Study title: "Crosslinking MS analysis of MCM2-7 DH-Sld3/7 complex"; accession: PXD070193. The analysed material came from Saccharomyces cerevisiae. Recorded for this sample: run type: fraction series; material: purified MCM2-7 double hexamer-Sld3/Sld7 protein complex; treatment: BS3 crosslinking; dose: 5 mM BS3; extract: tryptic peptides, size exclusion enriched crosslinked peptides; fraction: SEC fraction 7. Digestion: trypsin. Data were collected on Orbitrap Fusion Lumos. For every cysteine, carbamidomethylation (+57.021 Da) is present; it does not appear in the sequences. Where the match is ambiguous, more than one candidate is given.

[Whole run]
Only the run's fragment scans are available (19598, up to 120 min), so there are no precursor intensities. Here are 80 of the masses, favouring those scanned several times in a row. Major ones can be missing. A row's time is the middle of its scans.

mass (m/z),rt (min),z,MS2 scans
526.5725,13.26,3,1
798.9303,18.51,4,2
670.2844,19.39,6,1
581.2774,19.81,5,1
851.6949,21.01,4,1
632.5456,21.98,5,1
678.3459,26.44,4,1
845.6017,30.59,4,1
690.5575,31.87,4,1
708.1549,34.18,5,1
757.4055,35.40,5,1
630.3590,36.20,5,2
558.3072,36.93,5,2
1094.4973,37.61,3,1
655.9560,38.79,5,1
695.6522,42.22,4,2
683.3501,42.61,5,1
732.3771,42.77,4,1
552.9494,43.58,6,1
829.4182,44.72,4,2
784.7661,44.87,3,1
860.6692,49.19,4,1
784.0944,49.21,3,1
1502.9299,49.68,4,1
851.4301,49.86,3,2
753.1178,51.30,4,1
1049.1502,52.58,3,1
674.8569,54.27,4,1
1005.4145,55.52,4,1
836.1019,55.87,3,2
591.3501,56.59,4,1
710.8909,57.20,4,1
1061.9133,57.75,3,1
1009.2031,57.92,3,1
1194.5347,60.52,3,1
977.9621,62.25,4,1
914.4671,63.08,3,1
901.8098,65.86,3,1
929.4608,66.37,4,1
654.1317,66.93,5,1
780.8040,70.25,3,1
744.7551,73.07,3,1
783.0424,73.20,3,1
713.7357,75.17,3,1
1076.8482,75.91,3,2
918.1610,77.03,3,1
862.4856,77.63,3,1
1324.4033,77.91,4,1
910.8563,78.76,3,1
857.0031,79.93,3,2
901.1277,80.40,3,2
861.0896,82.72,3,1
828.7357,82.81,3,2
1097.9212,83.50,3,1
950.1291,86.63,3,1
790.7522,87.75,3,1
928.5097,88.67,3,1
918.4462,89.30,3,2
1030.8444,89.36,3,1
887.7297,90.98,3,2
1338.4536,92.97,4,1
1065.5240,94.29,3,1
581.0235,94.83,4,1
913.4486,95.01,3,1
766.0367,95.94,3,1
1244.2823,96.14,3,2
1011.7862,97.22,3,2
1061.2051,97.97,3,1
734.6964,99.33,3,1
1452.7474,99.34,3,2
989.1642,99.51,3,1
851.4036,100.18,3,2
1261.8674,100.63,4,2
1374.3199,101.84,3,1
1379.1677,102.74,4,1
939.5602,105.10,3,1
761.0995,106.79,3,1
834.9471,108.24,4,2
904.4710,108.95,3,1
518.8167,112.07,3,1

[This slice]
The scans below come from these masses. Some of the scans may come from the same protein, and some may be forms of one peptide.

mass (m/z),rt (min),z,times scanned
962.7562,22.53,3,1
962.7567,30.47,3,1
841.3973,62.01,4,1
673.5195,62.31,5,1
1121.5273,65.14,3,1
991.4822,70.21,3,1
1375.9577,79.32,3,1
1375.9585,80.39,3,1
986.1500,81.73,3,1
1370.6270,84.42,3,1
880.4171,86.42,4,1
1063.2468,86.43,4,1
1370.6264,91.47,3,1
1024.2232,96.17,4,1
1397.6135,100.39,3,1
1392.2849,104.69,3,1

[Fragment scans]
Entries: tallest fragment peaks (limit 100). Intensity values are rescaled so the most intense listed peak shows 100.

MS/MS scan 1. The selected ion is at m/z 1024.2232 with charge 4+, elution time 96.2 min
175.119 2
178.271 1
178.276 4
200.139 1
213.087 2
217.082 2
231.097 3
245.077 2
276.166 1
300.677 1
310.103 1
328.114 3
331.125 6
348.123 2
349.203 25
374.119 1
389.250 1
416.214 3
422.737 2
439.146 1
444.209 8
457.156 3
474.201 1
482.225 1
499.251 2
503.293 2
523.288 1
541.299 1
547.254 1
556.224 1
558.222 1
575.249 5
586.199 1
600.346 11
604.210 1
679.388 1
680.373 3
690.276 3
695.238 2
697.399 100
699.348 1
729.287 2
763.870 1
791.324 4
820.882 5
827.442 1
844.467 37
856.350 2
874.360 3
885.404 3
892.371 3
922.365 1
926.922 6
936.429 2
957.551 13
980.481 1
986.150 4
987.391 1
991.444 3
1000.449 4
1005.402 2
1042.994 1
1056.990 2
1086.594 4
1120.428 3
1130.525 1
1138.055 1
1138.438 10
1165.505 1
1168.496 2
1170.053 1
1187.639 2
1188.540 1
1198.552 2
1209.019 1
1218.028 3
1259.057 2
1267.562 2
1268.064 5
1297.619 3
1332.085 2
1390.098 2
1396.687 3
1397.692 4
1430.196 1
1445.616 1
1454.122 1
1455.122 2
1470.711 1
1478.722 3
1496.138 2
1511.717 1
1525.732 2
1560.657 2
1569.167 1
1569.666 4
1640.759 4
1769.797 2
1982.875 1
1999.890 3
Peptide: SENLMDTTMDPPSSMNDALREVVEDETELFPPNLTR
Probability correct: 0.99
Fragment ions: 175.119 (y1) | 213.087 (DP internal) | 217.082 (b2) | 231.097 (ET internal) | 245.077 (ED internal) | 276.166 (y2) | 300.677 (y5 2+) | 331.125 (b3) | 348.123 (MDT internal) | 349.203 (y6 2+) | 374.119 (EDE internal) | 389.250 (y3) | 416.214 (a4) | 422.737 (y7 2+) | 444.209 (b4) | 474.201 (NLMD internal) | 503.293 (y4) | 523.288 (PPNLT internal) | 547.254 (a5) | 558.222 (b5-NH3) | 575.249 (b5) | 600.346 (y5) | 679.388 (y6-H2O) | 680.373 (y6-NH3) | 690.276 (b6) | 697.399 (y6) | 791.324 (b7) | 827.442 (y7-NH3) | 844.467 (y7) | 874.360 (b8-H2O) | 892.371 (b8) | 957.551 (y8) | 986.150 (y26 3+) | 1005.402 (b9-H2O) | 1086.594 (y9) | 1120.428 (b10-H2O) | 1138.438 (b10) | 1168.496 (b21 2+) | 1187.639 (y10) | 1209.019 (b22-H2O 2+) | 1218.028 (b22 2+) | 1259.057 (b23-NH3 2+) | 1267.562 (b23 2+) | 1268.064 (b23 2+ 13C) | 1332.085 (b24 2+) | 1430.196 (y25 2+) | 1445.616 (b26-NH3 2+) | 1454.122 (b26 2+) | 1478.722 (y26 2+) | 1496.138 (b27-NH3 2+) | 1560.657 (b28-NH3 2+) | 1569.167 (b28 2+) | 1569.666 (b28 2+ 13C)

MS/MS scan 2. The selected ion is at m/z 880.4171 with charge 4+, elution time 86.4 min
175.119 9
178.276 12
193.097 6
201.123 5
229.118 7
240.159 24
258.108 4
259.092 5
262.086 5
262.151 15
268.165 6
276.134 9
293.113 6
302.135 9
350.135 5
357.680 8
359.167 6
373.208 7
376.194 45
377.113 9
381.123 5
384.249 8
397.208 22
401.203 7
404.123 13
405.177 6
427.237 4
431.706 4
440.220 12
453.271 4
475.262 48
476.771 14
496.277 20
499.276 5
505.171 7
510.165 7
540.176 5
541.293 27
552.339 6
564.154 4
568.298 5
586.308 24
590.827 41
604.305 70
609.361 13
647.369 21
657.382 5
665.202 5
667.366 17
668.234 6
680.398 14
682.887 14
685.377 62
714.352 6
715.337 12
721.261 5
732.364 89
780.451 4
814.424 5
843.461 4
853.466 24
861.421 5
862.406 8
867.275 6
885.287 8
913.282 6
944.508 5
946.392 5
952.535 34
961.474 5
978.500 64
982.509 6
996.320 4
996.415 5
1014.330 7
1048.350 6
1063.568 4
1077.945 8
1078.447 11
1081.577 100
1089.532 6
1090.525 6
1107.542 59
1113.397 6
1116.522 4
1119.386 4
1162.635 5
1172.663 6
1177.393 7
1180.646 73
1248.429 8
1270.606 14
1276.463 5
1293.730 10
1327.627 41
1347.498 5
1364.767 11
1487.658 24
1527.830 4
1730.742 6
Peptide: RVSDVKPAVEVIAYTCDQCGYEVFQEVNSR
Probability correct: 0.90
Fragment ions: 175.119 (y1) | 201.123 (VE-CO internal) | 229.118 (VE internal) | 258.108 (QE internal) | 262.086 (TC internal) | 262.151 (y2) | 268.165 (PAV internal) | 276.134 (FQ internal) | 293.113 (YE internal) | 302.135 (VSD internal) | 350.135 (GYE internal) | 357.680 (y6-H2O 2+) | 359.167 (y3-NH3) | 376.194 (y3) | 377.113 (TCD internal) | 381.123 (CGY internal) | 397.208 (PAVE internal) | 401.203 (VSDV internal) | 404.123 (CDQ internal) | 405.177 (FQE internal) | 431.706 (y7-NH3 2+) | 440.220 (y7 2+) | 475.262 (y4) | 496.277 (PAVEV internal) | 505.171 (TCDQ internal) | 510.165 (CGYE internal) | 540.176 (YTCD internal) | 564.154 (CDQC internal) | 604.305 (y5) | 609.361 (PAVEVI internal) | 714.352 (y6-H2O) | 715.337 (y6-NH3) | 732.364 (y6) | 861.421 (y7-H2O) | 862.406 (y7-NH3) | 961.474 (y8-NH3) | 978.500 (y8) | 996.415 (y16 2+) | 1077.945 (y17 2+) | 1078.447 (y17 2+ 13C) | 1089.532 (y9-H2O) | 1090.525 (y9-NH3) | 1107.542 (y9) | 1116.522 (b20-NH3 2+) | 1270.606 (y10) | 1327.627 (y11) | 1487.658 (y12) | 1730.742 (y14)

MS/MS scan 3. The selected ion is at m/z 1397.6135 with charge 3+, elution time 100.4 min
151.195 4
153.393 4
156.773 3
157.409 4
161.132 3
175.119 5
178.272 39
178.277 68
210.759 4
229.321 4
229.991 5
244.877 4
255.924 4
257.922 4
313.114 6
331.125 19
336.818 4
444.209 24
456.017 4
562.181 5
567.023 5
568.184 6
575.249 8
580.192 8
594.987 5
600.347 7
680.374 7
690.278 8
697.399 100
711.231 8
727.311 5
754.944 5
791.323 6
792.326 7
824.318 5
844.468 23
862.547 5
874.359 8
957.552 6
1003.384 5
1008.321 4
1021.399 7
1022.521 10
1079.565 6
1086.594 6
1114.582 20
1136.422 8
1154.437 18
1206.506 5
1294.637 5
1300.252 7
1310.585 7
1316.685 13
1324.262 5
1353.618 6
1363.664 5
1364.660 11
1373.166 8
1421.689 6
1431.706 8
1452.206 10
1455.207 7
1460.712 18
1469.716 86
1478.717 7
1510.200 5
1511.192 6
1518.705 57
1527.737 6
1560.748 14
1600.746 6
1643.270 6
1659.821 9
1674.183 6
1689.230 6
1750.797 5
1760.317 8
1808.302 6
Peptide: SENLMDTTM[Oxidation]DPPSS[Phospho]MNDALREVVEDETELFPPNLTR isolated at M+1
Probability correct: 0.50
Runners-up: SENLMDTTM[Oxidation]DPPS[Phospho]SMNDALREVVEDETELFPPNLTR isolated at M+1 (prob. 0.45)
Too few site-determining ions to place the modification firmly.
Fragment ions (top candidate): 175.119 (y1) | 313.114 (b3-H2O) | 331.125 (b3) | 444.209 (b4) | 575.249 (b5) | 600.347 (y5) | 680.374 (y6-NH3) | 690.278 (b6) | 697.399 (y6) | 791.323 (b7) | 792.326 (b7 13C) | 844.468 (y7) | 874.359 (b8-H2O) | 957.552 (y8) | 1021.399 (b9-H2O) | 1022.521 (y17 2+) | 1086.594 (y9) | 1114.582 (y19 2+) | 1136.422 (b10-H2O) | 1154.437 (b10) | 1294.637 (y22 2+) | 1316.685 (y11) | 1431.706 (y12) | 1469.716 (y26-H3PO4 2+) | 1510.200 (y26-NH3 2+) | 1518.705 (y26 2+) | 1560.748 (y13) | 1600.746 (y28-H3PO4 2+) | 1659.821 (y14) | 1750.797 (y30 2+) | 1808.302 (y31 2+)

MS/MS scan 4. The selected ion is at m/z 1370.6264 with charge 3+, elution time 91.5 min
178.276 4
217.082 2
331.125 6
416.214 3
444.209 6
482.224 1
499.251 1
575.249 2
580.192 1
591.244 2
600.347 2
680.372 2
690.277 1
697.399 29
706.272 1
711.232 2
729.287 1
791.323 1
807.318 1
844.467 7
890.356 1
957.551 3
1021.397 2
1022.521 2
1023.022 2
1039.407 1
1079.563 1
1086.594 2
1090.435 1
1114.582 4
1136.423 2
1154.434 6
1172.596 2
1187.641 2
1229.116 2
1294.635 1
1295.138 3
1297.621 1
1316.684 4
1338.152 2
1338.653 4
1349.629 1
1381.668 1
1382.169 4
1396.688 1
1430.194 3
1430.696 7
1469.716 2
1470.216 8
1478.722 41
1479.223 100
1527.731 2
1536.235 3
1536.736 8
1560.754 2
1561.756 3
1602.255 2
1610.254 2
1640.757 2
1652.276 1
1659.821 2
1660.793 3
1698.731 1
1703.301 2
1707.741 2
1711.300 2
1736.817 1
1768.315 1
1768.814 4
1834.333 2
Against scan 1, the neutral mass is about 15.99 Da heavier. Shared peaks include scan 1's y5, y6, y7, y8, y9, y10, y25 2+ and y26 2+. Shifted by that mass: scan 1's b5 to 591.244, b6 to 706.272, b7 to 807.318, b10 to 1154.434.
Peptide: SENLM[Oxidation]DTTMDPPSSMNDALREVVEDETELFPPNLTR
Probability correct: 0.85
Runners-up: SENLMDTTM[Oxidation]DPPSSMNDALREVVEDETELFPPNLTR (prob. 0.15)
Too few site-determining ions to place the modification firmly.
Fragment ions (top candidate): 217.082 (b2) | 331.125 (b3) | 416.214 (a4) | 444.209 (b4) | 591.244 (b5) | 600.347 (y5) | 680.372 (y6-NH3) | 697.399 (y6) | 706.272 (b6) | 807.318 (b7) | 844.467 (y7) | 890.356 (b8-H2O) | 957.551 (y8) | 1021.397 (b9-H2O) | 1022.521 (y17 2+) | 1023.022 (y17 2+ 13C) | 1039.407 (b9) | 1086.594 (y9) | 1090.435 (b10-CH4SO) | 1114.582 (y19 2+) | 1136.423 (b10-H2O) | 1154.434 (b10) | 1187.641 (y10) | 1229.116 (y21 2+) | 1294.635 (y22 2+) | 1295.138 (y22 2+ 13C) | 1316.684 (y11) | 1338.152 (y23 2+) | 1338.653 (y23 2+ 13C) | 1381.668 (y24 2+) | 1382.169 (y24 2+ 13C) | 1430.194 (y25 2+) | 1430.696 (y25 2+ 13C) | 1469.716 (y26-H2O 2+) | 1470.216 (y26-NH3 2+) | 1478.722 (y26 2+) | 1479.223 (y26 2+ 13C) | 1527.731 (y27-NH3 2+) | 1536.235 (y27 2+) | 1536.736 (y27 2+ 13C) | 1560.754 (y13) | 1561.756 (y13 13C) | 1652.276 (y29 2+) | 1659.821 (y14) | 1698.731 (b30-NH3 2+)

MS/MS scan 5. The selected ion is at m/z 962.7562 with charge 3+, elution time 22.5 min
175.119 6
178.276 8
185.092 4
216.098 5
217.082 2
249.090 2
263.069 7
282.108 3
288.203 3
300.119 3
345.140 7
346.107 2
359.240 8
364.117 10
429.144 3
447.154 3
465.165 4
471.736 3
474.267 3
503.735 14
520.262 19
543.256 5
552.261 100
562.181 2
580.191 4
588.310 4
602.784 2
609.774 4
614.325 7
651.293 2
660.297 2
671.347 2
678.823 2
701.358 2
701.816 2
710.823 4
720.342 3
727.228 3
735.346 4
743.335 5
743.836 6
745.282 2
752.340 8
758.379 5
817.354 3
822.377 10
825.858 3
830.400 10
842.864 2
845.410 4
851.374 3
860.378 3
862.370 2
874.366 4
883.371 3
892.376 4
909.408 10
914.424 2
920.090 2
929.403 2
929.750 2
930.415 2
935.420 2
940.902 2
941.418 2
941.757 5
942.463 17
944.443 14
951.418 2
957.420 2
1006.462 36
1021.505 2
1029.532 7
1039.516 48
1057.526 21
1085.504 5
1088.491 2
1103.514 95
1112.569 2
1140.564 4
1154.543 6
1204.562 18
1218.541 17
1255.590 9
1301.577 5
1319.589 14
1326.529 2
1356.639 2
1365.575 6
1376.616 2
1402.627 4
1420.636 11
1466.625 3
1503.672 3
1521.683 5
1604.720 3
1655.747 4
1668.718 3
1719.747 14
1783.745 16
Peptide: TNEIRSENLMDTTM[Dioxidation]DPPSSM[Oxidation]NDALR
Probability correct: 0.90
Fragment ions: 175.119 (y1) | 185.092 (PS internal) | 216.098 (b2) | 217.082 (SE internal) | 288.203 (y2) | 345.140 (b3) | 359.240 (y3) | 471.736 (y9-CH4SO 2+) | 474.267 (y4) | 503.735 (y9 2+) | 520.262 (b9-H2O 2+) | 543.256 (y10-H2O 2+) | 552.261 (y10 2+) | 588.310 (y5) | 609.774 (y11 2+) | 614.325 (b5) | 671.347 (y6-CH4SO) | 701.358 (b6) | 735.346 (y6) | 758.379 (y7-CH4SO) | 822.377 (y7) | 825.858 (b14-H2O 2+) | 830.400 (b7) | 845.410 (y8-CH4SO) | 883.371 (b15-H2O 2+) | 892.376 (b15 2+) | 909.408 (y8) | 940.902 (b16 2+) | 941.418 (precursor-CH4SO 3+) | 941.757 (precursor-CH4SO 3+ 13C) | 942.463 (y9-CH4SO) | 944.443 (b8) | 1006.462 (y9) | 1029.532 (a9) | 1039.516 (b9-H2O) | 1057.526 (b9) | 1085.504 (y10-H2O) | 1103.514 (y10) | 1154.543 (y11-CH4SO) | 1218.541 (y11) | 1668.718 (b14) | 1783.745 (b15)

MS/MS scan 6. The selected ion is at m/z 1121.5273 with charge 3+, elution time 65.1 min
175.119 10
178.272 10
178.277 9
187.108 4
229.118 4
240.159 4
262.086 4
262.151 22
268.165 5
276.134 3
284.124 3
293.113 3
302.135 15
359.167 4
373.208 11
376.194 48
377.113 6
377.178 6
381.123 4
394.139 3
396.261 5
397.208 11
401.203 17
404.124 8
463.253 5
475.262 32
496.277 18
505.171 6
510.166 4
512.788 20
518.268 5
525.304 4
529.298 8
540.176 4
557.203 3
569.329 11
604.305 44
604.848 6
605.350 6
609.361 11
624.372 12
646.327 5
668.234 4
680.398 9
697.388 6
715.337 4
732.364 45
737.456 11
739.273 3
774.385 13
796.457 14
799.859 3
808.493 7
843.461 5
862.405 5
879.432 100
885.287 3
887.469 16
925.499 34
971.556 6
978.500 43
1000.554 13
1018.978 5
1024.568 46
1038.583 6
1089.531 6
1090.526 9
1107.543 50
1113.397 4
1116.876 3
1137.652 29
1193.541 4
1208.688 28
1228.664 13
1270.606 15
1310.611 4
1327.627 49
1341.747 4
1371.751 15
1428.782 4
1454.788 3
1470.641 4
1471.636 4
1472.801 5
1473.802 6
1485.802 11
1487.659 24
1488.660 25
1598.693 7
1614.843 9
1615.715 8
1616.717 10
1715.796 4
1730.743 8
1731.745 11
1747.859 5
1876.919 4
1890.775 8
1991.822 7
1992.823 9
Against scan 2, this peptide measures about 156.08 Da lighter. Shared peaks include scan 2's y5, y6, y8, y9, y10, y11, y12 and y14.
Peptide: VSDVKPAVEVIAYTCDQCGYEVFQEVNSR
Probability correct: 0.99
Fragment ions: 175.119 (y1) | 187.108 (b2) | 229.118 (VE internal) | 262.086 (TC internal) | 262.151 (y2) | 268.165 (PAV internal) | 276.134 (FQ internal) | 284.124 (b3-H2O) | 293.113 (YE internal) | 302.135 (b3) | 359.167 (y3-NH3) | 373.208 (a4) | 376.194 (y3) | 377.113 (TCD internal) | 381.123 (CGY internal) | 396.261 (VKPA internal) | 397.208 (PAVE internal) | 401.203 (b4) | 404.124 (CDQ internal) | 463.253 (b9 2+) | 475.262 (y4) | 496.277 (PAVEV internal) | 505.171 (TCDQ internal) | 510.166 (CGYE internal) | 512.788 (b10 2+) | 529.298 (b5) | 540.176 (YTCD internal) | 569.329 (b11 2+) | 604.305 (y5) | 604.848 (b12 2+) | 605.350 (b12 2+ 13C) | 609.361 (PAVEVI internal) | 697.388 (b7) | 715.337 (y6-NH3) | 732.364 (y6) | 796.457 (b8) | 862.405 (y7-NH3) | 879.432 (y7) | 925.499 (b9) | 978.500 (y8) | 1024.568 (b10) | 1089.531 (y9-H2O) | 1090.526 (y9-NH3) | 1107.543 (y9) | 1137.652 (b11) | 1208.688 (b12) | 1270.606 (y10) | 1310.611 (y11-NH3) | 1327.627 (y11) | 1371.751 (b13) | 1454.788 (b14-H2O) | 1470.641 (y12-NH3) | 1471.636 (y12-NH3 13C) | 1472.801 (b14) | 1473.802 (b14 13C) | 1487.659 (y12) | 1488.660 (y12 13C) | 1598.693 (y13-NH3) | 1615.715 (y13) | 1616.717 (y13 13C) | 1730.743 (y14) | 1731.745 (y14 13C) | 1747.859 (b16) | 1890.775 (y15) | 1991.822 (y16) | 1992.823 (y16 13C)

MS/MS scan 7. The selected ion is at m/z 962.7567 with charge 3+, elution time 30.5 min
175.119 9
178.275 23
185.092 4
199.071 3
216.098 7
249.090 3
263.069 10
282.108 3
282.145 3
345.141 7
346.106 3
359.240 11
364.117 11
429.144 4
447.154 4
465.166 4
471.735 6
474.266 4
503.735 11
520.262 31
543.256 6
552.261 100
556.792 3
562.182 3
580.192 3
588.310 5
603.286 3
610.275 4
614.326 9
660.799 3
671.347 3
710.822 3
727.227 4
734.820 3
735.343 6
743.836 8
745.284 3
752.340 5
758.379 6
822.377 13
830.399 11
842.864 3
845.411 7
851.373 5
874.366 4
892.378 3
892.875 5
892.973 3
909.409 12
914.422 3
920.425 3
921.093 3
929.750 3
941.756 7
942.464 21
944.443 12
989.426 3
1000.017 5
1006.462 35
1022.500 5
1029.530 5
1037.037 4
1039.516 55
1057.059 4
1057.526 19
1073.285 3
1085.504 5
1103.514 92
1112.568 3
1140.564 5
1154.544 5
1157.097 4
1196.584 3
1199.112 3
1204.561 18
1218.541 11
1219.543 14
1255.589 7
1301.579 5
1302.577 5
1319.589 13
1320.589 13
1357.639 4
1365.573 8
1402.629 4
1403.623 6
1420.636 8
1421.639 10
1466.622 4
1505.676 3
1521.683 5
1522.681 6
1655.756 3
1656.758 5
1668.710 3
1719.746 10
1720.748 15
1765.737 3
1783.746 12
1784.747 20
Same precursor as scan 5, but 8 min later. The peaks in common include that scan's y6, y7, y8, y9, y9 2+, y10, y10 2+ and y11.
Peptide: TNEIRSENLMDTTM[Dioxidation]DPPSSM[Oxidation]NDALR
Probability correct: 0.55
Runners-up: TNEIRSENLM[Dioxidation]DTTMDPPSSM[Oxidation]NDALR (prob. 0.35)
Too few site-determining ions to place the modification firmly.
Fragment ions (top candidate): 175.119 (y1) | 185.092 (PS internal) | 199.071 (b2-NH3) | 216.098 (b2) | 282.145 (PPS internal) | 345.141 (b3) | 359.240 (y3) | 471.735 (y9-CH4SO 2+) | 474.266 (y4) | 503.735 (y9 2+) | 520.262 (b9-H2O 2+) | 543.256 (y10-H2O 2+) | 552.261 (y10 2+) | 588.310 (y5) | 614.326 (b5) | 671.347 (y6-CH4SO) | 735.343 (y6) | 758.379 (y7-CH4SO) | 822.377 (y7) | 830.399 (b7) | 845.411 (y8-CH4SO) | 892.378 (b15 2+) | 892.875 (b15 2+ 13C) | 909.409 (y8) | 942.464 (y9-CH4SO) | 944.443 (b8) | 989.426 (b17 2+) | 1006.462 (y9) | 1029.530 (a9) | 1039.516 (b9-H2O) | 1057.526 (b9) | 1085.504 (y10-H2O) | 1103.514 (y10) | 1154.544 (y11-CH4SO) | 1218.541 (y11) | 1219.543 (y11 13C) | 1505.676 (b13) | 1668.710 (b14) | 1765.737 (b15-H2O) | 1783.746 (b15) | 1784.747 (b15 13C)

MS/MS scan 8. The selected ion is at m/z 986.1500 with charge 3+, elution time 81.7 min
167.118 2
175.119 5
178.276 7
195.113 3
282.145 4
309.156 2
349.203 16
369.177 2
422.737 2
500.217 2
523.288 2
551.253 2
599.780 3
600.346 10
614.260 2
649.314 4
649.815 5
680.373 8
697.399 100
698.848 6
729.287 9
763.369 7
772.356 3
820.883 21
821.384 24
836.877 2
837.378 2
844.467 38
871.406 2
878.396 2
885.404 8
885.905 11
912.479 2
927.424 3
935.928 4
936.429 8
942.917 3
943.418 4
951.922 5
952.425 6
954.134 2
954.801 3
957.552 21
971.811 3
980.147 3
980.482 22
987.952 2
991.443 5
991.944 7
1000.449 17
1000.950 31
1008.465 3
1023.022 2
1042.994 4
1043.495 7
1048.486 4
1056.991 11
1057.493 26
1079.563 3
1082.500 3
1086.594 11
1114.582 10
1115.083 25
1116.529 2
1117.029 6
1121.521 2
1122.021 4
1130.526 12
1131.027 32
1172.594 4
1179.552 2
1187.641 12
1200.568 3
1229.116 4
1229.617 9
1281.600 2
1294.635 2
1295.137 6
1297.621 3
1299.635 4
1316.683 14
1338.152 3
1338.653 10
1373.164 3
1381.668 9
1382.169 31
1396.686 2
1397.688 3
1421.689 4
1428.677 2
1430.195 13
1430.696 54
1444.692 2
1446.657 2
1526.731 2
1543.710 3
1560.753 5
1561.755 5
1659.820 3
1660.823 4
Relative to scan 1, the neutral mass is about 1137.44 Da lighter. Recurring here: scan 1's y6, y6 2+, y7, y7 2+, y8, y9, y10 and y25 2+. Moved by the same mass, divided by the ion's charge: that scan's b21 2+ to 599.780 (b11 2+ here), b22 2+ to 649.314 (b12 2+ here), b23 2+ to 698.848 (b13 2+ here), b24 2+ to 763.369 (b14 2+ here), b26 2+ to 885.404 (b16 2+ here).
Peptide: PPSSMNDALREVVEDETELFPPNLTR
Probability correct: 0.99
Fragment ions: 167.118 (a2) | 175.119 (y1) | 195.113 (b2) | 282.145 (b3) | 309.156 (PPN internal) | 349.203 (y6 2+) | 369.177 (b4) | 422.737 (y7 2+) | 500.217 (b5) | 523.288 (PPNLT internal) | 599.780 (b11 2+) | 600.346 (y5) | 614.260 (b6) | 649.314 (b12 2+) | 649.815 (b12 2+ 13C) | 680.373 (y6-NH3) | 697.399 (y6) | 698.848 (b13 2+) | 729.287 (b7) | 763.369 (b14 2+) | 820.883 (b15 2+) | 821.384 (b15 2+ 13C) | 844.467 (y7) | 885.404 (b16 2+) | 885.905 (b16 2+ 13C) | 935.928 (b17 2+) | 936.429 (b17 2+ 13C) | 957.552 (y8) | 980.147 (precursor-H2O 3+) | 980.482 (precursor-NH3 3+) | 991.443 (b18-H2O 2+) | 991.944 (b18-NH3 2+) | 1000.449 (b18 2+) | 1000.950 (b18 2+ 13C) | 1048.486 (b19-NH3 2+) | 1056.991 (b19 2+) | 1057.493 (b19 2+ 13C) | 1086.594 (y9) | 1114.582 (y19 2+) | 1115.083 (y19 2+ 13C) | 1121.521 (b20-H2O 2+) | 1122.021 (b20-NH3 2+) | 1130.526 (b20 2+) | 1187.641 (y10) | 1229.116 (y21 2+) | 1229.617 (y21 2+ 13C) | 1294.635 (y22 2+) | 1295.137 (y22 2+ 13C) | 1297.621 (b12) | 1316.683 (y11) | 1338.152 (y23 2+) | 1338.653 (y23 2+ 13C) | 1373.164 (y24-NH3 2+) | 1381.668 (y24 2+) | 1396.686 (b13) | 1397.688 (b13 13C) | 1421.689 (y25-NH3 2+) | 1430.195 (y25 2+) | 1560.753 (y13) | 1561.755 (y13 13C) | 1659.820 (y14) | 1660.823 (y14 13C)

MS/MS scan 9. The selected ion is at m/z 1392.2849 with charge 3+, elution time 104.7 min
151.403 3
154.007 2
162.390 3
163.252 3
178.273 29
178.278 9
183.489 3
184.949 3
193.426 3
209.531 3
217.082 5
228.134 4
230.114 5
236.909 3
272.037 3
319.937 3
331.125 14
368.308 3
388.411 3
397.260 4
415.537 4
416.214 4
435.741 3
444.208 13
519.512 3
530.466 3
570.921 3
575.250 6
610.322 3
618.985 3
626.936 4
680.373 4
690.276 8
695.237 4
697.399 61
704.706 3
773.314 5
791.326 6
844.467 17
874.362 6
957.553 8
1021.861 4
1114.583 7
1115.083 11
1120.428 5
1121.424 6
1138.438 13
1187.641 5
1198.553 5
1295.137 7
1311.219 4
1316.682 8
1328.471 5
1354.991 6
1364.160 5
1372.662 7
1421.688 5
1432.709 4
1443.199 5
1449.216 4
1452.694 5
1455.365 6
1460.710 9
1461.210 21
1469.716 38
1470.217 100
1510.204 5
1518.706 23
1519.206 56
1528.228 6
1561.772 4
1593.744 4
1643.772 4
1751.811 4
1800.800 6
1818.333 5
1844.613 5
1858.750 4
Peptide: SENLMDTTMDPPSS[Phospho]MNDALREVVEDETELFPPNLTR isolated at M+1
Probability correct: 0.35
Runners-up: SENLMDTTMDPPS[Phospho]SMNDALREVVEDETELFPPNLTR isolated at M+1 (prob. 0.35); SENLMDTTMDPPS[Phospho]SMN[Deamidated]DALREVVEDETELFPPNLTR (prob. 0.20)
Fragment ions (top candidate): 217.082 (b2) | 331.125 (b3) | 416.214 (a4) | 444.208 (b4) | 575.250 (b5) | 680.373 (y6-NH3) | 690.276 (b6) | 697.399 (y6) | 773.314 (b7-H2O) | 791.326 (b7) | 844.467 (y7) | 874.362 (b8-H2O) | 957.553 (y8) | 1114.583 (y19 2+) | 1115.083 (y19 2+ 13C) | 1120.428 (b10-H2O) | 1121.424 (b10-H2O 13C) | 1138.438 (b10) | 1187.641 (y10) | 1316.682 (y11) | 1372.662 (y24-H3PO4 2+) | 1469.716 (y26-H3PO4 2+) | 1470.217 (y26-H3PO4 2+ 13C) | 1510.204 (y26-NH3 2+) | 1518.706 (y26 2+) | 1519.206 (y26 2+ 13C)

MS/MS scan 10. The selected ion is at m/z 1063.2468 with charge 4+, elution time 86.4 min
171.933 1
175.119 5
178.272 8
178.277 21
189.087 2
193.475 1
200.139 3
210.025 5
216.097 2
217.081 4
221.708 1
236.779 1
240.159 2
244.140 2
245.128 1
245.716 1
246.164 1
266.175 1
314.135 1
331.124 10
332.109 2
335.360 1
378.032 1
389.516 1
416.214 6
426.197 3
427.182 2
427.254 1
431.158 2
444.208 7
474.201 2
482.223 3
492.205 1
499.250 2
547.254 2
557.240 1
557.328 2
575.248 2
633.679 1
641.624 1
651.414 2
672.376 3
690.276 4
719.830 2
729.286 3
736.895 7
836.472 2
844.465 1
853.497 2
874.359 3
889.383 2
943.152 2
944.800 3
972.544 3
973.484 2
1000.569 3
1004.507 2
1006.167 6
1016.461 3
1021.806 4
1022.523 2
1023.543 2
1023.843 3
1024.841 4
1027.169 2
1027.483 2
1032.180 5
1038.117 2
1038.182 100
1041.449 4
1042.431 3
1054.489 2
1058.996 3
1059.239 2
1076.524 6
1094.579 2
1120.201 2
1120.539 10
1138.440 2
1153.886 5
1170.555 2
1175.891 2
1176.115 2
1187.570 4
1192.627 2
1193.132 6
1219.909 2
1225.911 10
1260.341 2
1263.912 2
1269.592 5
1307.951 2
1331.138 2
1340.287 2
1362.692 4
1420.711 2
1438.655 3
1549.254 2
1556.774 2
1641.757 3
Compared with scan 1, this peptide measures about 156.09 Da heavier. Shared peaks include that scan's b2, b3, b4, b5, b6, b10 and y1. Shifted by that mass, divided by the ion's charge: that scan's y6 to 853.497 (y7 here), y6 2+ to 427.254 (y7 2+ here), y7 to 1000.569 (y8 here), y26 2+ to 1556.774 (y27 2+ here), y26 3+ to 1038.182 (y27 3+ here).
Peptide: SENLMDTTMDPPSSMNDALREVVEDETELFPPNLTRR
Probability correct: 0.99
Fragment ions: 175.119 (y1) | 189.087 (a2) | 217.081 (b2) | 245.128 (FP internal) | 331.124 (b3) | 416.214 (a4) | 426.197 (b4-H2O) | 427.182 (b4-NH3) | 427.254 (y7 2+) | 444.208 (b4) | 474.201 (NLMD internal) | 547.254 (a5) | 557.240 (b5-H2O) | 557.328 (y9 2+) | 575.248 (b5) | 672.376 (y11 2+) | 690.276 (b6) | 736.895 (y12 2+) | 836.472 (y7-NH3) | 853.497 (y7) | 874.359 (b8-H2O) | 973.484 (y25 3+) | 1000.569 (y8) | 1022.523 (y17 2+) | 1038.182 (y27 3+) | 1058.996 (precursor-NH3 4+) | 1059.239 (precursor-NH3 4+ 13C) | 1076.524 (y28 3+) | 1120.201 (y29 3+) | 1138.440 (b10) | 1153.886 (y30 3+) | 1187.570 (y31 3+) | 1192.627 (y20 2+) | 1225.911 (y32 3+) | 1269.592 (y33 3+) | 1556.774 (y27 2+)

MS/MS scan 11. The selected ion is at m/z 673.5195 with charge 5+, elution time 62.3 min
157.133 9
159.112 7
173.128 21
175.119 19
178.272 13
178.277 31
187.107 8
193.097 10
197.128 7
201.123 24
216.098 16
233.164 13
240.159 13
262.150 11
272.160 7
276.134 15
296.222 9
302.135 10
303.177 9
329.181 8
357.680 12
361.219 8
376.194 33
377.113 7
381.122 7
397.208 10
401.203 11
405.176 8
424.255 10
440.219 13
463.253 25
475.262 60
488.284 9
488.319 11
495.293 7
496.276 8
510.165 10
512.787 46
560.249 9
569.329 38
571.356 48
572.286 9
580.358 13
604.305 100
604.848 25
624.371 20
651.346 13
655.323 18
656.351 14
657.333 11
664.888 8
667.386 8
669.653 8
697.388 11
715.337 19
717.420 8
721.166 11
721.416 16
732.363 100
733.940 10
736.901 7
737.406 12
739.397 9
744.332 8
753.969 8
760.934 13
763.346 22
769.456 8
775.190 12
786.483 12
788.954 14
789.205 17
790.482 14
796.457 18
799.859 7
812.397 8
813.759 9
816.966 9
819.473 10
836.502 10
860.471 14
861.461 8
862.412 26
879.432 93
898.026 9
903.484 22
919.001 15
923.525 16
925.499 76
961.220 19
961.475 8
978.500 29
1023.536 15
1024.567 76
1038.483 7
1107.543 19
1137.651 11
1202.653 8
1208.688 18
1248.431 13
Peptide: VSDVKPAVEVIAYTCDQCGYEVFQEVNSR isolated at M+1
Probability correct: 0.99
Fragment ions: 159.112 (a2) | 175.119 (y1) | 187.107 (b2) | 262.150 (y2) | 276.134 (FQ internal) | 302.135 (b3) | 357.680 (y6-H2O 2+) | 376.194 (y3) | 377.113 (TCD internal) | 381.122 (CGY internal) | 397.208 (PAVE internal) | 401.203 (b4) | 405.176 (FQE internal) | 440.219 (y7 2+) | 463.253 (b9 2+) | 475.262 (y4) | 496.276 (PAVEV internal) | 510.165 (CGYE internal) | 512.787 (b10 2+) | 569.329 (b11 2+) | 604.305 (y5) | 604.848 (b12 2+) | 697.388 (b7) | 715.337 (y6-NH3) | 732.363 (y6) | 736.901 (b14 2+) | 737.406 (b14 2+ 13C) | 744.332 (y12 2+) | 796.457 (b8) | 862.412 (y7-NH3) | 879.432 (y7) | 925.499 (b9) | 961.475 (y8-NH3) | 978.500 (y8) | 1024.567 (b10) | 1038.483 (b19-NH3 2+) | 1107.543 (y9) | 1137.651 (b11) | 1208.688 (b12)

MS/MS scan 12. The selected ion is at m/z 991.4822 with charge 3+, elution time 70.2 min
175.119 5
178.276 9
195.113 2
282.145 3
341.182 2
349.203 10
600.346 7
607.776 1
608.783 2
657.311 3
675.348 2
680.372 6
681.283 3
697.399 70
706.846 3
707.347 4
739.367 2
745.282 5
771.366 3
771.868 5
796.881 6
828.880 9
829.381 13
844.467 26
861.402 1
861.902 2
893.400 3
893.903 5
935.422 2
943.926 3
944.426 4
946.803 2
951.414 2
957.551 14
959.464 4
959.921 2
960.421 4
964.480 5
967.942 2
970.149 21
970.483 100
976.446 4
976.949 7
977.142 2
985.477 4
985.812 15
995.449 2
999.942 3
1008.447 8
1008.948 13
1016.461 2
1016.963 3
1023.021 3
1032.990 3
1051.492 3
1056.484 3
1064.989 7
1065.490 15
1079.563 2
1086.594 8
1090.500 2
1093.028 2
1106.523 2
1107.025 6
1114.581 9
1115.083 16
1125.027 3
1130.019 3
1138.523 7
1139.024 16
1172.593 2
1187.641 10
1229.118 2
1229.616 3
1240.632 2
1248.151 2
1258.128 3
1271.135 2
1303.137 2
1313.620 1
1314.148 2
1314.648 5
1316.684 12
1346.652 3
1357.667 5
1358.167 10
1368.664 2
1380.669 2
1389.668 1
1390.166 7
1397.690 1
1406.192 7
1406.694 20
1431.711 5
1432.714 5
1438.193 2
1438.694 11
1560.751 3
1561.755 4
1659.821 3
Against scan 8, this peptide measures about 16.00 Da heavier. Recurring here: scan 8's y8, y9, y10, y11, y13, y14, y19 2+ and y21 2+. Moved by the same mass, divided by the ion's charge: scan 8's b7 to 745.282, b11 2+ to 607.776, b12 to 1313.620, b12 2+ to 657.311, b13 2+ to 706.846.
Peptide: PPSSM[Oxidation]NDALREVVEDETELFPPNLTR
Probability correct: 0.99
Fragment ions: 175.119 (y1) | 195.113 (b2) | 282.145 (b3) | 349.203 (y6 2+) | 600.346 (y5) | 607.776 (b11 2+) | 657.311 (b12 2+) | 680.372 (y6-NH3) | 681.283 (b7-CH4SO) | 697.399 (y6) | 706.846 (b13 2+) | 707.347 (y12-H2O 2+) | 745.282 (b7) | 771.366 (b14 2+) | 771.868 (y13-H2O 2+) | 828.880 (b15 2+) | 829.381 (b15 2+ 13C) | 844.467 (y7) | 893.400 (b16 2+) | 893.903 (b16 2+ 13C) | 943.926 (b17 2+) | 944.426 (b17 2+ 13C) | 957.551 (y8) | 970.149 (precursor-CH4SO 3+) | 985.477 (precursor-H2O 3+) | 985.812 (precursor-NH3 3+) | 999.942 (b18-NH3 2+) | 1008.447 (b18 2+) | 1008.948 (b18 2+ 13C) | 1056.484 (b19-NH3 2+) | 1064.989 (b19 2+) | 1065.490 (b19 2+ 13C) | 1086.594 (y9) | 1114.581 (y19 2+) | 1115.083 (y19 2+ 13C) | 1130.019 (b20-NH3 2+) | 1138.523 (b20 2+) | 1139.024 (b20 2+ 13C) | 1187.641 (y10) | 1229.118 (y21 2+) | 1229.616 (y21 2+ 13C) | 1313.620 (b12) | 1316.684 (y11) | 1357.667 (y24-CH4SO 2+) | 1358.167 (y24-CH4SO 2+ 13C) | 1380.669 (y24-H2O 2+) | 1389.668 (y24 2+) | 1406.192 (y25-CH4SO 2+) | 1406.694 (y25-CH4SO 2+ 13C) | 1431.711 (y12) | 1432.714 (y12 13C) | 1438.193 (y25 2+) | 1560.751 (y13) | 1561.755 (y13 13C) | 1659.821 (y14)

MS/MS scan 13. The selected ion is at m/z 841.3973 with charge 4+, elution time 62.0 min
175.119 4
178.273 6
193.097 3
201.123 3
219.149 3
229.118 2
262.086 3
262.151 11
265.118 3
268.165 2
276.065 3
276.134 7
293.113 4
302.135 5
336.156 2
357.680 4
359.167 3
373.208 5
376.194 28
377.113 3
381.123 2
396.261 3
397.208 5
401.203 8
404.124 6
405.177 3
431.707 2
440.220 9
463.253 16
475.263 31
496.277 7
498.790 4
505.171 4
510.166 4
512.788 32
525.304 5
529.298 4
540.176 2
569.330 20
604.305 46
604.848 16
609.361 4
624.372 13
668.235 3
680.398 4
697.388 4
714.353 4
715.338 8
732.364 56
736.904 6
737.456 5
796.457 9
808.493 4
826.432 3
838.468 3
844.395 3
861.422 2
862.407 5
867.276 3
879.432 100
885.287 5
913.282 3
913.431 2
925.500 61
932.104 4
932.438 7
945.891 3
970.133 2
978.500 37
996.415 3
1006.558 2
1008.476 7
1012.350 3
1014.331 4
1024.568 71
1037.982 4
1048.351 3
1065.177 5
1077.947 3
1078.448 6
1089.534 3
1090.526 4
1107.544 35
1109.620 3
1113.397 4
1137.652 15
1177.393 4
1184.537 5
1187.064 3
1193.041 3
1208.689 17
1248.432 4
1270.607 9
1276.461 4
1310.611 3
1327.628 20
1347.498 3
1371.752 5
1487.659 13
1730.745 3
Same neutral mass as scan 6, at another charge, but 3 min earlier. Shared peaks include scan 6's y6, y7, y8, y9, y10, y11, y12 and y14.
Peptide: VSDVKPAVEVIAYTCDQCGYEVFQEVNSR
Probability correct: 0.99
Fragment ions: 175.119 (y1) | 201.123 (VE-CO internal) | 229.118 (VE internal) | 262.086 (TC internal) | 262.151 (y2) | 265.118 (YT internal) | 268.165 (PAV internal) | 276.065 (CD internal) | 276.134 (FQ internal) | 293.113 (YE internal) | 302.135 (b3) | 336.156 (AYT internal) | 357.680 (y6-H2O 2+) | 359.167 (y3-NH3) | 373.208 (a4) | 376.194 (y3) | 377.113 (TCD internal) | 381.123 (CGY internal) | 396.261 (VKPA internal) | 397.208 (PAVE internal) | 401.203 (b4) | 404.124 (CDQ internal) | 405.177 (FQE internal) | 431.707 (y7-NH3 2+) | 440.220 (y7 2+) | 463.253 (b9 2+) | 475.263 (y4) | 496.277 (PAVEV internal) | 505.171 (TCDQ internal) | 510.166 (CGYE internal) | 512.788 (b10 2+) | 529.298 (b5) | 540.176 (YTCD internal) | 569.330 (b11 2+) | 604.305 (y5) | 604.848 (b12 2+) | 609.361 (PAVEVI internal) | 697.388 (b7) | 714.353 (y6-H2O) | 715.338 (y6-NH3) | 732.364 (y6) | 736.904 (b14 2+) | 796.457 (b8) | 861.422 (y7-H2O) | 862.407 (y7-NH3) | 879.432 (y7) | 925.500 (b9) | 945.891 (y15 2+) | 978.500 (y8) | 996.415 (y16 2+) | 1006.558 (b10-H2O) | 1024.568 (b10) | 1037.982 (b19-H2O 2+) | 1077.947 (y17 2+) | 1078.448 (y17 2+ 13C) | 1089.534 (y9-H2O) | 1090.526 (y9-NH3) | 1107.544 (y9) | 1137.652 (b11) | 1184.537 (b21-NH3 2+) | 1193.041 (b21 2+) | 1208.689 (b12) | 1270.607 (y10) | 1310.611 (y11-NH3) | 1327.628 (y11) | 1371.752 (b13) | 1487.659 (y12) | 1730.745 (y14)

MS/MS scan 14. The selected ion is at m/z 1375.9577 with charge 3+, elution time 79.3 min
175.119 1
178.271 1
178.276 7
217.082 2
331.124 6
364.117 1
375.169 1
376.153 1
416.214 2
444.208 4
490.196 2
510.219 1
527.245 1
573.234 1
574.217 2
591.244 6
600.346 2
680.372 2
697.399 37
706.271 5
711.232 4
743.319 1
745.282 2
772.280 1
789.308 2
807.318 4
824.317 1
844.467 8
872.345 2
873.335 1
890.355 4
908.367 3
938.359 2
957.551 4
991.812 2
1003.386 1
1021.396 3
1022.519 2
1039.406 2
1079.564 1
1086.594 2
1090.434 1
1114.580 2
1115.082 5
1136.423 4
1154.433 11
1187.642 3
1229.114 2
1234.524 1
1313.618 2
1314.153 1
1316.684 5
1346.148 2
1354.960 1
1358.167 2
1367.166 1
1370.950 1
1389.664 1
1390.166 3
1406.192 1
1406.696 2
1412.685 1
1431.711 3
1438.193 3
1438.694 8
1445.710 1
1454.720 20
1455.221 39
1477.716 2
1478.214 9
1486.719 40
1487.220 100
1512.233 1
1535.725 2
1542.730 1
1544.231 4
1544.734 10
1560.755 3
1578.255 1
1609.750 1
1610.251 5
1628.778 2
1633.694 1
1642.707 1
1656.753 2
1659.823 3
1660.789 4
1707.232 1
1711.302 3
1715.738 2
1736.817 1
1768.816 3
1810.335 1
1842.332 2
Against scan 4, this peptide measures about 15.99 Da heavier. The peaks in common include scan 4's y9, y10, y11, y13, y14, y17 2+, y19 2+ and y21 2+. Shifted by that mass, divided by the ion's charge: scan 4's y23 2+ to 1346.148, y24 2+ to 1389.664, y25 2+ to 1438.193, y26 2+ to 1486.719, y27 2+ to 1544.231.
Peptide: SENLM[Oxidation]DTTMDPPSSM[Oxidation]NDALREVVEDETELFPPNLTR
Probability correct: 0.99
Fragment ions: 175.119 (y1) | 217.082 (b2) | 331.124 (b3) | 364.117 (M[Oxidation]DT internal) | 375.169 (NLM[Oxidation] internal) | 376.153 (LM[Oxidation]D internal) | 416.214 (a4) | 444.208 (b4) | 490.196 (NLM[Oxidation]D internal) | 527.245 (b5-CH4SO) | 573.234 (b5-H2O) | 574.217 (b5-NH3) | 591.244 (b5) | 600.346 (y5) | 680.372 (y6-NH3) | 697.399 (y6) | 706.271 (b6) | 743.319 (b7-CH4SO) | 789.308 (b7-H2O) | 807.318 (b7) | 844.467 (y7) | 890.355 (b8-H2O) | 908.367 (b8) | 957.551 (y8) | 1021.396 (b9-H2O) | 1022.519 (y17 2+) | 1039.406 (b9) | 1086.594 (y9) | 1090.434 (b10-CH4SO) | 1114.580 (y19 2+) | 1115.082 (y19 2+ 13C) | 1136.423 (b10-H2O) | 1154.433 (b10) | 1187.642 (y10) | 1229.114 (y21 2+) | 1314.153 (y23-CH4SO 2+) | 1316.684 (y11) | 1346.148 (y23 2+) | 1389.664 (y24 2+) | 1390.166 (y24 2+ 13C) | 1406.192 (y25-CH4SO 2+) | 1406.696 (y25-CH4SO 2+ 13C) | 1431.711 (y12) | 1438.193 (y25 2+) | 1438.694 (y25 2+ 13C) | 1454.720 (y26-CH4SO 2+) | 1455.221 (y26-CH4SO 2+ 13C) | 1477.716 (y26-H2O 2+) | 1478.214 (y26-NH3 2+) | 1486.719 (y26 2+) | 1487.220 (y26 2+ 13C) | 1512.233 (y27-CH4SO 2+) | 1535.725 (y27-NH3 2+) | 1542.730 (y13-H2O) | 1544.231 (y27 2+) | 1544.734 (y27 2+ 13C) | 1560.755 (y13) | 1609.750 (y28 2+) | 1659.823 (y14)

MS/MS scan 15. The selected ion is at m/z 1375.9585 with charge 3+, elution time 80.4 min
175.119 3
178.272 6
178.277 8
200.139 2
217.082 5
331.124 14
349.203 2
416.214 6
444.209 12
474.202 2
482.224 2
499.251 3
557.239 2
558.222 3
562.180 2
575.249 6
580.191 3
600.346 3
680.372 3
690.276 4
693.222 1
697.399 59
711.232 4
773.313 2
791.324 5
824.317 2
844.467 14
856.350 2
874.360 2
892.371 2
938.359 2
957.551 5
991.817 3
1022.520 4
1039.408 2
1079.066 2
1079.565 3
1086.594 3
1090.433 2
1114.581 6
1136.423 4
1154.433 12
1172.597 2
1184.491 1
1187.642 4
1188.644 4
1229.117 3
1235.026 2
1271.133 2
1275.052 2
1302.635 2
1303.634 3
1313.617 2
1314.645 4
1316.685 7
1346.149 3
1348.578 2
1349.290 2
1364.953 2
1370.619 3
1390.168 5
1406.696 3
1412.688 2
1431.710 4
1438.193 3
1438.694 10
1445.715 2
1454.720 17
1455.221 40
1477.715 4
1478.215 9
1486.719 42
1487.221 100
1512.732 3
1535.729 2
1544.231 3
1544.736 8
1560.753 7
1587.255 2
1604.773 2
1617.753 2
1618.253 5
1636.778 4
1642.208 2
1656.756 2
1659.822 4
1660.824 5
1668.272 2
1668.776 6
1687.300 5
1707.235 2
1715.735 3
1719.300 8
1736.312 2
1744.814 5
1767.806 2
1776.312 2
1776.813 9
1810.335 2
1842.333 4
Same precursor as scan 14. A modification may sit on another residue here, which would move the fragments between the two sites. Shared peaks include scan 14's y14, y17 2+, y19 2+, y21 2+, y23 2+, y25 2+, y26 2+ and y27 2+.
Peptide: SENLMDTTM[Oxidation]DPPSSM[Oxidation]NDALREVVEDETELFPPNLTR
Probability correct: 0.99
Fragment ions: 175.119 (y1) | 217.082 (b2) | 331.124 (b3) | 349.203 (y6 2+) | 416.214 (a4) | 444.209 (b4) | 474.202 (NLMD internal) | 557.239 (b5-H2O) | 558.222 (b5-NH3) | 575.249 (b5) | 600.346 (y5) | 680.372 (y6-NH3) | 690.276 (b6) | 697.399 (y6) | 773.313 (b7-H2O) | 791.324 (b7) | 844.467 (y7) | 874.360 (b8-H2O) | 892.371 (b8) | 957.551 (y8) | 1022.520 (y17 2+) | 1039.408 (b9) | 1079.066 (y18 2+) | 1079.565 (y18 2+ 13C) | 1086.594 (y9) | 1090.433 (b10-CH4SO) | 1114.581 (y19 2+) | 1136.423 (b10-H2O) | 1154.433 (b10) | 1184.491 (b21 2+) | 1187.642 (y10) | 1188.644 (y10 13C) | 1229.117 (y21 2+) | 1275.052 (b23-NH3 2+) | 1302.635 (y22 2+) | 1316.685 (y11) | 1346.149 (y23 2+) | 1431.710 (y12) | 1438.193 (y25 2+) | 1438.694 (y25 2+ 13C) | 1454.720 (y26-CH4SO 2+) | 1455.221 (y26-CH4SO 2+ 13C) | 1477.715 (y26-H2O 2+) | 1478.215 (y26-NH3 2+) | 1486.719 (y26 2+) | 1487.221 (y26 2+ 13C) | 1535.729 (y27-NH3 2+) | 1544.231 (y27 2+) | 1544.736 (y27 2+ 13C) | 1560.753 (y13) | 1617.753 (y28 2+) | 1618.253 (y28 2+ 13C) | 1659.822 (y14) | 1660.824 (y14 13C) | 1668.272 (y29 2+) | 1668.776 (y29 2+ 13C) | 1767.806 (y31-NH3 2+) | 1776.312 (y31 2+)

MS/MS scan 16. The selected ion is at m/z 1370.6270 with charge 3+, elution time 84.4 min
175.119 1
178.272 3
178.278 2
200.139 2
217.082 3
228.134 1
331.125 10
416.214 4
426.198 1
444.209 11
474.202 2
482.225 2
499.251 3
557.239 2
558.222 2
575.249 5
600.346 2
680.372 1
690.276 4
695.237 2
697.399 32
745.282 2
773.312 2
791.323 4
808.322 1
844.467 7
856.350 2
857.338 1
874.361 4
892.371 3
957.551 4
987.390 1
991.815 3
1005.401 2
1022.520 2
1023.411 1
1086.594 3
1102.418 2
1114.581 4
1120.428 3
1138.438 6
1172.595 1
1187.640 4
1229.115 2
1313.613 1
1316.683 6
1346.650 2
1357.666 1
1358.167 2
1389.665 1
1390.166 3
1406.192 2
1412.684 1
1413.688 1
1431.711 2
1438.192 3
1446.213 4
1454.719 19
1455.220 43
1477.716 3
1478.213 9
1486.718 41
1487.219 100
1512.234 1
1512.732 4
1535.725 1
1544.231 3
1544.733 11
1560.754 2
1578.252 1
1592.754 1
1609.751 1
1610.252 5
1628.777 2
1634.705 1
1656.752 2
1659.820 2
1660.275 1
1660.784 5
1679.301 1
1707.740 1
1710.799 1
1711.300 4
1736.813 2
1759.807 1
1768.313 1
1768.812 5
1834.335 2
The same precursor as scan 4, but 7 min earlier. A modification may sit on another residue here, which would move the fragments between the two sites. The peaks in common include scan 4's y9, y10, y11, y13, y14, y17 2+, y19 2+ and y21 2+.
Peptide: SENLMDTTMDPPSSM[Oxidation]NDALREVVEDETELFPPNLTR
Probability correct: 0.99
Fragment ions: 175.119 (y1) | 200.139 (NL-CO internal) | 217.082 (b2) | 228.134 (NL internal) | 331.125 (b3) | 416.214 (a4) | 426.198 (b4-H2O) | 444.209 (b4) | 474.202 (NLMD internal) | 557.239 (b5-H2O) | 558.222 (b5-NH3) | 575.249 (b5) | 600.346 (y5) | 680.372 (y6-NH3) | 690.276 (b6) | 697.399 (y6) | 773.312 (b7-H2O) | 791.323 (b7) | 844.467 (y7) | 874.361 (b8-H2O) | 892.371 (b8) | 957.551 (y8) | 1005.401 (b9-H2O) | 1022.520 (y17 2+) | 1023.411 (b9) | 1086.594 (y9) | 1114.581 (y19 2+) | 1120.428 (b10-H2O) | 1138.438 (b10) | 1187.640 (y10) | 1229.115 (y21 2+) | 1316.683 (y11) | 1357.666 (y24-CH4SO 2+) | 1358.167 (y24-CH4SO 2+ 13C) | 1389.665 (y24 2+) | 1390.166 (y24 2+ 13C) | 1406.192 (y25-CH4SO 2+) | 1413.688 (y12-H2O) | 1431.711 (y12) | 1438.192 (y25 2+) | 1454.719 (y26-CH4SO 2+) | 1455.220 (y26-CH4SO 2+ 13C) | 1477.716 (y26-H2O 2+) | 1478.213 (y26-NH3 2+) | 1486.718 (y26 2+) | 1487.219 (y26 2+ 13C) | 1512.234 (y27-CH4SO 2+) | 1535.725 (y27-NH3 2+) | 1544.231 (y27 2+) | 1544.733 (y27 2+ 13C) | 1560.754 (y13) | 1609.751 (y28 2+) | 1659.820 (y14) | 1660.275 (y29 2+) | 1660.784 (y29 2+ 13C) | 1710.799 (y30 2+) | 1711.300 (y30 2+ 13C) | 1759.807 (y31-NH3 2+) | 1768.313 (y31 2+) | 1768.812 (y31 2+ 13C)

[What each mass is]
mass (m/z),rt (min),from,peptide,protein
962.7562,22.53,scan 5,TNEIRSENLMDTTM[Dioxidation]DPPSSM[Oxidation]NDALR,MCM7
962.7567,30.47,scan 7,TNEIRSENLMDTTM[Dioxidation]DPPSSM[Oxidation]NDALR (site uncertain),MCM7
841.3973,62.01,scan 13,VSDVKPAVEVIAYTCDQCGYEVFQEVNSR,MCM7
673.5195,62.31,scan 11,VSDVKPAVEVIAYTCDQCGYEVFQEVNSR isolated at M+1,MCM7
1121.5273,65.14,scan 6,VSDVKPAVEVIAYTCDQCGYEVFQEVNSR,MCM7
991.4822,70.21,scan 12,PPSSM[Oxidation]NDALREVVEDETELFPPNLTR,MCM7
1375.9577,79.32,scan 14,SENLM[Oxidation]DTTMDPPSSM[Oxidation]NDALREVVEDETELFPPNLTR,MCM7
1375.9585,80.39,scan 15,SENLMDTTM[Oxidation]DPPSSM[Oxidation]NDALREVVEDETELFPPNLTR,MCM7
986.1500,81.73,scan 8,PPSSMNDALREVVEDETELFPPNLTR,MCM7
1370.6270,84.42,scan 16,SENLMDTTMDPPSSM[Oxidation]NDALREVVEDETELFPPNLTR,MCM7
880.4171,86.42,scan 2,RVSDVKPAVEVIAYTCDQCGYEVFQEVNSR,MCM7
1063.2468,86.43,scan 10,SENLMDTTMDPPSSMNDALREVVEDETELFPPNLTRR,MCM7
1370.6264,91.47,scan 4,SENLM[Oxidation]DTTMDPPSSMNDALREVVEDETELFPPNLTR (site uncertain),MCM7
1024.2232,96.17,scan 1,SENLMDTTMDPPSSMNDALREVVEDETELFPPNLTR,MCM7
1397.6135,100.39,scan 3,SENLMDTTM[Oxidation]DPPSS[Phospho]MNDALREVVEDETELFPPNLTR isolated at M+1 (site uncertain),MCM7
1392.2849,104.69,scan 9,SENLMDTTMDPPSS[Phospho]MNDALREVVEDETELFPPNLTR isolated at M+1 (modification uncertain),MCM7

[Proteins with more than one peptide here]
- Scans 1, 2, 3, 4, 5, 6, 7, 8, 9, 10, 11, 12, 13, 14, 15 and 16: 6 peptides of DNA replication licensing factor MCM7 (MCM7, P38132). These scans cover residues 158-199 and 247-276 of its 845 residues.